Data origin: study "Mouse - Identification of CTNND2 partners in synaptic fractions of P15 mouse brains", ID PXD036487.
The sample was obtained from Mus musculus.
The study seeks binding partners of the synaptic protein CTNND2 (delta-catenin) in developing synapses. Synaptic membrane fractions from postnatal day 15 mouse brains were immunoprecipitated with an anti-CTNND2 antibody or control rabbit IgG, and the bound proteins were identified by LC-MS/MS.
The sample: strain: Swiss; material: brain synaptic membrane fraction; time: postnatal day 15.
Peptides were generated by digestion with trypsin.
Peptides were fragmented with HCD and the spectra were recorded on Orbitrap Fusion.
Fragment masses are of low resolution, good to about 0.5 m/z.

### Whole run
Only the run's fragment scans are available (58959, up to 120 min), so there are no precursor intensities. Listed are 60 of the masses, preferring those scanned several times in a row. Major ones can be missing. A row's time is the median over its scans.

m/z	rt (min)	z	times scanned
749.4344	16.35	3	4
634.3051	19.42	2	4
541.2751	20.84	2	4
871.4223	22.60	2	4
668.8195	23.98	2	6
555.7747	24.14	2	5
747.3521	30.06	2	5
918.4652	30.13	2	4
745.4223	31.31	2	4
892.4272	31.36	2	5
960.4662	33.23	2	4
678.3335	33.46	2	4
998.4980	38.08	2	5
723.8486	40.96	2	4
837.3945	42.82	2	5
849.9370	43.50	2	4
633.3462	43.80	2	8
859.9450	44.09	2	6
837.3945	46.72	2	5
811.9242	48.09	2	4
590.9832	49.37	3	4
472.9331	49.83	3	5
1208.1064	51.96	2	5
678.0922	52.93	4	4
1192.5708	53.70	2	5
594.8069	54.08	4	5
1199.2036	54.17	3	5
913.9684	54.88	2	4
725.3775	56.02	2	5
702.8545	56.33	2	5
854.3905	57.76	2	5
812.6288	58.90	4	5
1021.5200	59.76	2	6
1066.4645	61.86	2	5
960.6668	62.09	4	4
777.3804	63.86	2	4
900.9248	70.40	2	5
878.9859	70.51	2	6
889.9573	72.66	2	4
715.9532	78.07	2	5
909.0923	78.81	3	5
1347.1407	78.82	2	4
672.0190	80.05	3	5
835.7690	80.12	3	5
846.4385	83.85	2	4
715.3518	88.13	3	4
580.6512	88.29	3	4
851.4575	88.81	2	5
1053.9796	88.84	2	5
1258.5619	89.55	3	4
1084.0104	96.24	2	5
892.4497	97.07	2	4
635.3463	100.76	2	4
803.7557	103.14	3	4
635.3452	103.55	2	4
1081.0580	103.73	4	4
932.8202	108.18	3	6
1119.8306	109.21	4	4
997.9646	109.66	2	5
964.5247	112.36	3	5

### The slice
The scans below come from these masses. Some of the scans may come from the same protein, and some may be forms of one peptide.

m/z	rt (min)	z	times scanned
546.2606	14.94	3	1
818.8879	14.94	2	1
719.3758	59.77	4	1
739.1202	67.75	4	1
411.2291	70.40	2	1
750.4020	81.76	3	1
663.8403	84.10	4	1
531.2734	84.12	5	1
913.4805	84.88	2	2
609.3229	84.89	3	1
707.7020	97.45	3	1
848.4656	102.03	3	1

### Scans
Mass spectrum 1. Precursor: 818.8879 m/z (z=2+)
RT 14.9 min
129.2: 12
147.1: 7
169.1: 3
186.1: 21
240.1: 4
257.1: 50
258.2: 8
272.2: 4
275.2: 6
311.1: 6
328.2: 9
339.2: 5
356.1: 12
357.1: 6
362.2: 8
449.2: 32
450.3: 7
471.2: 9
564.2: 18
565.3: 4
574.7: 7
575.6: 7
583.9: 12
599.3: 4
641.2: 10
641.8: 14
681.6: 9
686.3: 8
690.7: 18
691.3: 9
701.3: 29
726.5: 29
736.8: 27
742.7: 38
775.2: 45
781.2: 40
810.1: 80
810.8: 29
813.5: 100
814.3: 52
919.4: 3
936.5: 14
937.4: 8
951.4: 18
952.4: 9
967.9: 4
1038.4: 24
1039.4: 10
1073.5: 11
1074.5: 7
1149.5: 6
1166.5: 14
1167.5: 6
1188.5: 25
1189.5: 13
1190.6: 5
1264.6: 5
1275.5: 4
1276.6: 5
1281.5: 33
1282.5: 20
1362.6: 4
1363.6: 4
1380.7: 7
Match: ANAVDQSHLHDSSQK
Estimated probability: 99%
Fragment annotation: precursor-18^2 (810.1), y7 (814.3), b3 (257.1), y11 (1281.5), y4 (449.2), y13^2 (726.5), y6 (701.3), precursor-17^2 (810.8), b11 (1188.5), y9 (1038.4), b2 (186.1), y11 M+1 (1282.5), y12^2 (690.7), y8 (951.4), y5 (564.2), b9 (936.5), y10 (1166.5), b11 M+1 (1189.5), b4 (356.1), y10^2 (583.9), b10 (1073.5), y11^2 (641.2), y9 M+1 (1039.4), a4 (328.2), b5 (471.2), y8 M+1 (952.4), b9 M+1 (937.4), b7 (686.3), y3 (362.2), y4 M+1 (450.3), y10-18^2 (574.7), b10 M+1 (1074.5), y12 (1380.7), y1 (147.1), y2 (275.2), y10 M+1 (1167.5), y10-17 (1149.5), b4-17 (339.2), y11-17 (1264.6), b6 (599.3), y5 M+1 (565.3), b12 (1275.5), b3-17 (240.1), b9-17 (919.4), b2-17 (169.1)

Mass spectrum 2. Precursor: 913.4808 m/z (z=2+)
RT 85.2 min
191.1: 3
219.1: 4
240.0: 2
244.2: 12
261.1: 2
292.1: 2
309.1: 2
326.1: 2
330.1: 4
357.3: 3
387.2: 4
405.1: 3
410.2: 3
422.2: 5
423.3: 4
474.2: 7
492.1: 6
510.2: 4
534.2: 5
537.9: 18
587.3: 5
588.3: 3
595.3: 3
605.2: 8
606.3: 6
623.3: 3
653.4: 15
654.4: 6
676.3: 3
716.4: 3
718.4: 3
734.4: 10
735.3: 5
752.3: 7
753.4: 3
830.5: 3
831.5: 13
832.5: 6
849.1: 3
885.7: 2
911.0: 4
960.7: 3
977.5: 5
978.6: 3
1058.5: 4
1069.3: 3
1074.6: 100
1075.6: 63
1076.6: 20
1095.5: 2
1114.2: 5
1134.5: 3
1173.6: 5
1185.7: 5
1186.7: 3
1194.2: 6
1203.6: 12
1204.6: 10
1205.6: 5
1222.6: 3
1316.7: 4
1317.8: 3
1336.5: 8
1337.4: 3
Match: SMFGSLEPPNIPQALPK
Estimated probability: 99%
Fragment annotation: y10 (1074.6), y10 M+1 (1075.6), y10^2 (537.9), y6 (653.4), b8-18 (831.5), y11 (1203.6), y2 (244.2), b7-18 (734.4), y11 M+1 (1204.6), b6-18 (605.2), b7 (752.3), b5-18 (492.1), b8-18 M+1 (832.5), y6 M+1 (654.4), b11 (1173.6), y9 (977.5), y11-18 (1185.7), y12 (1316.7), b2 (219.1), b5 (510.2), y9 M+1 (978.6), b6 (623.3), y3 (357.3), y4-18 (410.2), a2 (191.1), y12 M+1 (1317.8), b4-18 (405.1), a6 (595.3), b7 M+1 (753.4)

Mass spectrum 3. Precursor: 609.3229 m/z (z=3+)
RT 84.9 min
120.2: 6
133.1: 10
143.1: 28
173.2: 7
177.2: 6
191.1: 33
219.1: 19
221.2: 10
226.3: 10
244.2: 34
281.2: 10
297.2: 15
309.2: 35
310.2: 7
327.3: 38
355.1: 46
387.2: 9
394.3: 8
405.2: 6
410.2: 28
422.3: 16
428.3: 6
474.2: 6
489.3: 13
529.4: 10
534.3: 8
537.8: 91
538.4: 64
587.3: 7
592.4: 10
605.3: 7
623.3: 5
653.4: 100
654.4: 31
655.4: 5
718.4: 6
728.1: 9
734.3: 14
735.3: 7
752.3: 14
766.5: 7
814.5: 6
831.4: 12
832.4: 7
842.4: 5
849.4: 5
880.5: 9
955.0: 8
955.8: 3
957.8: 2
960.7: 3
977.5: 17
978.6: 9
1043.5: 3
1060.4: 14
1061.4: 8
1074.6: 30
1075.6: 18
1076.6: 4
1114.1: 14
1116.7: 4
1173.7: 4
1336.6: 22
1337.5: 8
The same neutral mass as scan 2, in a different charge state and at about the same time. The peaks in common include that scan's b6, b7, b11, y2, y6, y9, y10 and y10^2.
Match: SMFGSLEPPNIPQALPK
Estimated probability: 99%
Fragment annotation: y6 (653.4), y10^2 (537.8), y6^2 (327.3), y2 (244.2), a2 (191.1), y6 M+1 (654.4), y10 (1074.6), y4-18 (410.2), b2 (219.1), y10 M+1 (1075.6), y9 (977.5), b7-18 (734.3), b7 (752.3), b10 (1060.4), y9^2 (489.3), b16-18^2 or b8-18 (831.4), y2-18 (226.3), y9 M+1 (978.6), y8 (880.5), b10 M+1 (1061.4), b6-18 (605.3), b11^2 (587.3), y7 (766.5), b9^2 (474.2), y4 (428.3), b4-18 (405.2), b8 (849.4), b6 (623.3), b11 (1173.7), b10-17 (1043.5)

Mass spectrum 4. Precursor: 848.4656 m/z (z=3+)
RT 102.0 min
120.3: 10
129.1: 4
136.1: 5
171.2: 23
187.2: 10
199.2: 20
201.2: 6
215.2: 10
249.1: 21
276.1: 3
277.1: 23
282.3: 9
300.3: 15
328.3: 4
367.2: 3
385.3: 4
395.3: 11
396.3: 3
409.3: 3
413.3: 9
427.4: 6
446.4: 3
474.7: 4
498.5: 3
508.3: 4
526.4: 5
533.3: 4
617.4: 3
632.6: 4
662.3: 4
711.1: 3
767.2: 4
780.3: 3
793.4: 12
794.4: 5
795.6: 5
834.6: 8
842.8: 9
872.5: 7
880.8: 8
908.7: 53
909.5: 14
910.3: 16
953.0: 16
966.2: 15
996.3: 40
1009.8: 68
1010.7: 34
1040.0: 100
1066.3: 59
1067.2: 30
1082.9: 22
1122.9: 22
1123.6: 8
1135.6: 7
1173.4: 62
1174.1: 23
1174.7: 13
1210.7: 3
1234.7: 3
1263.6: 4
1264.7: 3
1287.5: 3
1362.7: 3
Match: VVTLLSDPENIVKQTLMESGITR
Estimated probability: 99%
Fragment annotation: y18^2 (1009.8), y21^2 (1173.4), y19^2 (1066.3), y16^2 (908.7), a2 (171.2), y20^2 (1122.9), b2 (199.2), y17^2 (966.2), b3 (300.3), y7 (793.4), b4-18 (395.3), b3-18 (282.3), precursor-18^3 (842.8), b4 (413.3), y10 (1135.6), y14^2 (795.6), y7 M+1 (794.4), b5 (526.4), y6 (662.3), y5 (533.3), a4 (385.3), b5-18 (508.3), y2 (276.1), y12 (1362.7), y4 (446.4), a5 (498.5), b4-18 M+1 (396.3)

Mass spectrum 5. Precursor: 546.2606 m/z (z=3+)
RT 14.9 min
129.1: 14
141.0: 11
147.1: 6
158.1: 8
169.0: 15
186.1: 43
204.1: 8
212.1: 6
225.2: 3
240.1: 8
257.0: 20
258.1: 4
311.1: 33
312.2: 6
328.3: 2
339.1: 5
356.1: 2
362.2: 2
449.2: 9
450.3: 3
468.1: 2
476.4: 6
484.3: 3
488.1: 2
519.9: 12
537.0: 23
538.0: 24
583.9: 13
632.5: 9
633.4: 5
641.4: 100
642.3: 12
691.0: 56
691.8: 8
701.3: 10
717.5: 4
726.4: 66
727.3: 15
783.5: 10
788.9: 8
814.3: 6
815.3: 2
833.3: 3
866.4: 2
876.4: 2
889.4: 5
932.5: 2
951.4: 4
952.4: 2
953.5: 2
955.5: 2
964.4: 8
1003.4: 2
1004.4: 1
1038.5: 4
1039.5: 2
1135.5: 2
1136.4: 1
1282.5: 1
Same neutral mass as scan 1, in a different charge state and at about the same time. Shared peaks include scan 1's y6, y7, y8, y9, y10^2, y11^2, y12^2 and y13^2.
Match: ANAVDQSHLHDSSQK
Estimated probability: 99%
Fragment annotation: y11^2 (641.4), y13^2 (726.4), y12^2 (691.0), b2 (186.1), b10^2 (537.0), b3 (257.0), b2-17 (169.0), y1-18 or b3^2 (129.1), y10^2 (583.9), y9^2 (519.9), y14^2 (783.5), y6 (701.3), y11-18^2 (632.5), y4 (449.2), a2 (158.1), b3-17 (240.1), y1 (147.1), y7 (814.3), y8^2 (476.4), b4-17 (339.1), y13-18^2 (717.5), y9 (1038.5), y8 (951.4), y4 M+1 (450.3), y4^2 (225.2), a4 (328.3), y7 M+1 (815.3), y3 (362.2), y8 M+1 (952.4), b4 (356.1), y9 M+1 (1039.5)

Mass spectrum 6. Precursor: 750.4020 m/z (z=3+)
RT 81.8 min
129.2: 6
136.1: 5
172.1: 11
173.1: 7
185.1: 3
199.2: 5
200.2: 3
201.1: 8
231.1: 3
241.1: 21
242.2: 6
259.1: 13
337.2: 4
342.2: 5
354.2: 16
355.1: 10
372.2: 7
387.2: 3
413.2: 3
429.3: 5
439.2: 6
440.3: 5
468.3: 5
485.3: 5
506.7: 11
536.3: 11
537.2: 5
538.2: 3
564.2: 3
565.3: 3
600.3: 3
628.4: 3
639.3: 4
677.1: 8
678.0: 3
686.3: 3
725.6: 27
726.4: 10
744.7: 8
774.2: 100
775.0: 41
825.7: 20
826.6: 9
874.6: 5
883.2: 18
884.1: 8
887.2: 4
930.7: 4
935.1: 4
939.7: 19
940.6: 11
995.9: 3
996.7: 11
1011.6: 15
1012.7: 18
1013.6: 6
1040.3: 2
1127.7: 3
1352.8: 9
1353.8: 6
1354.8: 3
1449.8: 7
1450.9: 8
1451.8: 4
Match: NGSLLDCPPPEDPTIAQLLKK
Estimated probability: 99%
Fragment annotation: y14^2 (774.2), y13^2 (725.6), b3-18 (241.1), y15^2 (825.7), y17^2 (939.7), y16^2 (883.2), b4-18 (354.2), y9 (1011.6), b3 (259.1), y9^2 (506.7), b2 (172.1), y12 (1352.8), y13 M+1 (1450.9), y12^2 (677.1), b4 (372.2), y13 (1449.8), y12 M+1 (1353.8), b5 (485.3), b5-17 (468.3), b6 (600.3), a3 (231.1), b7-17 (686.3), y11^2 (628.4)

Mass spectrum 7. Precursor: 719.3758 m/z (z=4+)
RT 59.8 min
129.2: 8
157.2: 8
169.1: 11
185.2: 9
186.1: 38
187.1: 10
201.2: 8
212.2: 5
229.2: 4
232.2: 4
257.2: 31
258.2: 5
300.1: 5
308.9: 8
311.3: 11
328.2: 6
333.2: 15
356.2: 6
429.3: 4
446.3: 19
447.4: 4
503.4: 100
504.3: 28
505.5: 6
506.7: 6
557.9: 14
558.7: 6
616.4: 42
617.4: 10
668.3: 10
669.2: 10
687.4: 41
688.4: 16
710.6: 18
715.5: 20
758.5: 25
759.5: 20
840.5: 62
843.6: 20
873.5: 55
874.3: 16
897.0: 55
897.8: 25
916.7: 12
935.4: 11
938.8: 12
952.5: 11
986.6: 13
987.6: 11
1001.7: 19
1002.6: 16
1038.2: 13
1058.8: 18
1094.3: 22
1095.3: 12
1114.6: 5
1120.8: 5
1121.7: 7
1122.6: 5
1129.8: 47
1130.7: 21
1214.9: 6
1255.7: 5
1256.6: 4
Match: ANAVDQSHLHDSSQKGVIDLAALGITGR selected as M+1
Estimated probability: 70%
Alternative assignments: ANAVDQSHLHDSSQ(+0.98)KGVIDLAALGITGR (10%)
Fragment annotation for the leading candidate: y5 (503.4), y24^3 (840.5), y26^3 (897.0), y25^3 (873.5), b22^2 (1129.8), y6 (616.4), y7 (687.4), b2 (186.1), b3 (257.2), y5 M+1 (504.3), y8 (758.5), b21^2 (1094.3), y17^2 (843.6), y4 (446.3), b20^2 (1058.8), y7 M+1 (688.4), y3 (333.2), y10 (986.6), b2-17 (169.1), y6 M+1 (617.4), y6^2 (308.9), y1-18 (157.2), b3^2 (129.2), b4 (356.2), a4 (328.2), b24^2 (1214.9), y13 (1255.7), b22-18^2 (1120.8), a3 (229.2), y2 (232.2), y4-17 (429.3), y4 M+1 (447.4), y13 M+1 (1256.6)

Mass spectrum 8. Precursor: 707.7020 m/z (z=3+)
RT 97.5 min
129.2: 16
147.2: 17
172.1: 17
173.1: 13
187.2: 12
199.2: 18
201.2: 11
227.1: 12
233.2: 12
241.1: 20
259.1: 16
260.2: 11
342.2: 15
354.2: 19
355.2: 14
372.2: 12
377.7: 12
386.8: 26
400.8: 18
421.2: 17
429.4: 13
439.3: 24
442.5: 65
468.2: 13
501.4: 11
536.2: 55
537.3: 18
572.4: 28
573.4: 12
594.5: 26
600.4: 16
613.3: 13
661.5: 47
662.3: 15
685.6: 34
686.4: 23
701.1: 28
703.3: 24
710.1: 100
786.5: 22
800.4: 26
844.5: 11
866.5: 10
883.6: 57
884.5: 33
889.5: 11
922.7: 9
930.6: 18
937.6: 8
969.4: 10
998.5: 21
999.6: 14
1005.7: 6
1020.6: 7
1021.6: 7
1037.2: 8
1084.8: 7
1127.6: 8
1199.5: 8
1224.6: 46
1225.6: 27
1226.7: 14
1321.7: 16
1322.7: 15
Compared with scan 6, this peptide measures about 128.10 Da lighter. Recurring here: that scan's b2, b3, b4 and b6. Shifted by that mass, divided by the ion's charge: scan 6's y9 to 883.6 (y8 here), y9^2 to 442.5 (y8^2 here), y12 to 1224.6 (y11 here), y12^2 to 613.3 (y11^2 here), y13 to 1321.7 (y12 here).
Match: NGSLLDCPPPEDPTIAQLLK
Estimated probability: 99%
Fragment annotation: y13^2 (710.1), y8^2 (442.5), y8 (883.6), y12^2 (661.5), y11 (1224.6), y6 (685.6), y8 M+1 (884.5), y5 (572.4), y11 M+1 (1225.6), b8 (800.4), b7 (703.3), y7 (786.5), y9 (998.5), b3-18 (241.1), b4-18 (354.2), b8^2 (400.8), y1 (147.2), b2 (172.1), y1-18 (129.2), b6 (600.4), y12 (1321.7), b3 (259.1), y12 M+1 (1322.7), y9 M+1 (999.6), y11^2 (613.3), b4 (372.2), y5 M+1 (573.4), y2 (260.2), y4 (501.4), b18-18^2 (922.7), y10 (1127.6)

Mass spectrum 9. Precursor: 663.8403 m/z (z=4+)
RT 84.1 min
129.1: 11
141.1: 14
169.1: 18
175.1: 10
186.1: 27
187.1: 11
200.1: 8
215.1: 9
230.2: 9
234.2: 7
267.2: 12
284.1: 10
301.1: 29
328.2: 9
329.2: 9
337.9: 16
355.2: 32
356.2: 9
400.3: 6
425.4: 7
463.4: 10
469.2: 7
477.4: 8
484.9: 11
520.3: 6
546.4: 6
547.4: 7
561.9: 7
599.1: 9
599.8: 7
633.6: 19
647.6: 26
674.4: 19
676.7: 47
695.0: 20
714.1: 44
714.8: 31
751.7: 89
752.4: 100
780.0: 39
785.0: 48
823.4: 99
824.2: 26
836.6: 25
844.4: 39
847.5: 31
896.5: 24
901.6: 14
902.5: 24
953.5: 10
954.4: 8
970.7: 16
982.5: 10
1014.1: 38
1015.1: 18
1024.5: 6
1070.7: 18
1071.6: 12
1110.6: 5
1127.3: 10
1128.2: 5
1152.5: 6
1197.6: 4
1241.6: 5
Match: ANDVLLSHMITFLNDKNDWHLR
Estimated probability: 99%
Fragment annotation: y20^3 or y6-17 (823.4), y18^3 (751.7), y19^3 (785.0), y16^3 (676.7), y17^3 (714.1), y12^2 (780.0), y16^2 (1014.1), b3 (301.1), b2 (186.1), y15^3 (647.6), y13^2 (836.6), y17^2 (1070.7), b2-17 (169.1), y15^2 (970.7), y7^2 (484.9), y18^2 (1127.3), b3-17 (284.1), a9 (953.5), y1 (175.1), y3 (425.4), b4 (400.3), y12^3 (520.3), y9 (1197.6)

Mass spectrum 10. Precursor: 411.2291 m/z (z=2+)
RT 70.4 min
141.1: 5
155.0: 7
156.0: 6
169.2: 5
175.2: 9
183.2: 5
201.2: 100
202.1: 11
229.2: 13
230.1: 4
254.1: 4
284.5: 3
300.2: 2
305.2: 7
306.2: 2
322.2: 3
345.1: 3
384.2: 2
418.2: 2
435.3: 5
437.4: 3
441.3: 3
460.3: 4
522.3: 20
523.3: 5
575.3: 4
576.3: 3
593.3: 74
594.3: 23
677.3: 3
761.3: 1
Match: DIASLFR
Estimated probability: 99%
Fragment annotation: a2 (201.2), y5 (593.3), y5 M+1 (594.3), y4 (522.3), b2 (229.2), y1 (175.2), y2-17 (305.2), y4 M+1 (523.3), y3 (435.3), y5-18 (575.3), y2 (322.2), b3 (300.2)

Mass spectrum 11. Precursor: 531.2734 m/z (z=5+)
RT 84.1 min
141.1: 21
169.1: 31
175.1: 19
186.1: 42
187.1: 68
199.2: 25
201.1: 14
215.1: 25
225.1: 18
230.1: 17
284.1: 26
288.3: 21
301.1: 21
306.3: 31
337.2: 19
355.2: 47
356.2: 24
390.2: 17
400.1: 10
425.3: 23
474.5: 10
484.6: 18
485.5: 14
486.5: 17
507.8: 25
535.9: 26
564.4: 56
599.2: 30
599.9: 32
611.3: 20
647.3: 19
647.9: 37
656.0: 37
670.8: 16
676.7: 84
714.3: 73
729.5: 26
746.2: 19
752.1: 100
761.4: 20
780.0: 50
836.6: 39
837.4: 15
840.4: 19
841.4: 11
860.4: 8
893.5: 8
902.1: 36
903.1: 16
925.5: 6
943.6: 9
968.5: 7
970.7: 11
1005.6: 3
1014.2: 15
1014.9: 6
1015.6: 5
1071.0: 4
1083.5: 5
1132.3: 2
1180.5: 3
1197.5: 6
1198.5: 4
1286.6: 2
The same neutral mass as scan 9, at another charge and at about the same time. Recurring here: that scan's y12^2, y13^2, y15^2, y16^2, y16^3, y17^2, y17^3 and y18^3.
Match: ANDVLLSHMITFLNDKNDWHLR
Estimated probability: 99%
Fragment annotation: y18^3 (752.1), y16^3 (676.7), y17^3 (714.3), y12^2 (780.0), b2 (186.1), y13^2 (836.6), y10^2 (656.0), y14^2 (902.1), b2-17 (169.1), y4^2 (306.3), y9^2 or b16-18^3 (599.2), y11^2 (729.5), b3-17 (284.1), y3 (425.3), b3 (301.1), y2 (288.3), y4 (611.3), y6 (840.4), y1 (175.1), y16^2 (1014.2), y6 M+1 (841.4), y15^2 (970.7), b4 (400.1), y7 (968.5), y9 (1197.5), y8 (1083.5), y17^2 (1071.0), y9 M+1 (1198.5), y9-17 (1180.5)

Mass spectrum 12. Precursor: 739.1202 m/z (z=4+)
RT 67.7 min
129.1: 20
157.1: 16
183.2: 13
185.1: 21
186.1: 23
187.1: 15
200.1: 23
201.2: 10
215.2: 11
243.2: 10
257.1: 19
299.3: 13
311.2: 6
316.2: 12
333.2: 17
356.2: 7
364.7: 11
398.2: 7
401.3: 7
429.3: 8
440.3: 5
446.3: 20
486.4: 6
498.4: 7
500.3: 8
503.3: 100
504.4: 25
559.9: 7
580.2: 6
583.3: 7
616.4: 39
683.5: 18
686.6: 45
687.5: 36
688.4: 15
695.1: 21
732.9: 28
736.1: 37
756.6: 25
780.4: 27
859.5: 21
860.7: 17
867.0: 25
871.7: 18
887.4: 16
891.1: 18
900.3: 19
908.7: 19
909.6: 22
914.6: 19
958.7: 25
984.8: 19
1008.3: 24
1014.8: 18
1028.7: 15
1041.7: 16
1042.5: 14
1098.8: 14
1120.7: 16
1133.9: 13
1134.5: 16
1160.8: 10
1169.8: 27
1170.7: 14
Match: ANAVDQSHLHDS(+79.97)SQKGVIDLAALGITGR
Estimated probability: 30%
Alternative assignments: ANAVDQSHLHDSS(+79.97)QKGVIDLAALGITGR (25%); ANAVDQS(+79.97)HLHDSSQKGVIDLAALGITGR (20%)
The site of the modification is ambiguous.
Fragment annotation for the leading candidate: y5 (503.3), y6 (616.4), y7 (687.5), b22^2 (1169.8), y15^2 or b21^3 (756.6), y5 M+1 (504.4), b2 (186.1), y4 (446.3), b18^2 (984.8), b3 (257.1), y9 (871.7), y3 (333.2), b22-98^2 (1120.7), y21^2 or b21^2 (1134.5), y7 M+1 (688.4), b20^2 (1098.8), y3-17 (316.2), b22-18^2 (1160.8), y4-17 (429.3), b4 (356.2), y5-17 (486.4)

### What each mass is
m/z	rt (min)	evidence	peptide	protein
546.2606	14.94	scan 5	ANAVDQSHLHDSSQK	Pik3r4
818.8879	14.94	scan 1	ANAVDQSHLHDSSQK	Pik3r4
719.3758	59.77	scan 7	ANAVDQSHLHDSSQKGVIDLAALGITGR selected as M+1 (uncertain)	Pik3r4, if the peptide is right
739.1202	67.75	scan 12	ANAVDQSHLHDS(+79.97)SQKGVIDLAALGITGR (only a guess)	Pik3r4, if the peptide is right
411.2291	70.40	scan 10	DIASLFR	Pik3r4
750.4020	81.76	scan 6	NGSLLDCPPPEDPTIAQLLKK	Pik3r4
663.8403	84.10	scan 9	ANDVLLSHMITFLNDKNDWHLR	Pik3r4
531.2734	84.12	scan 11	ANDVLLSHMITFLNDKNDWHLR	Pik3r4
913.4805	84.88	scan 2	SMFGSLEPPNIPQALPK	Pik3r4
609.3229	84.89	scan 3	SMFGSLEPPNIPQALPK	Pik3r4
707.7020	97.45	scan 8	NGSLLDCPPPEDPTIAQLLK	Pik3r4
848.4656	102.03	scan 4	VVTLLSDPENIVKQTLMESGITR	Pik3r4

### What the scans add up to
- Scans 1, 2, 3, 4, 5, 6, 8, 9, 10 and 11: 7 peptides of Phosphoinositide 3-kinase regulatory subunit 4 (Pik3r4, Q8VD65). These scans cover residues 541-563, 573-594, 737-743, 753-773, 802-816 and 861-877 of its 1358 residues. Scans 7 and 12 may belong here too.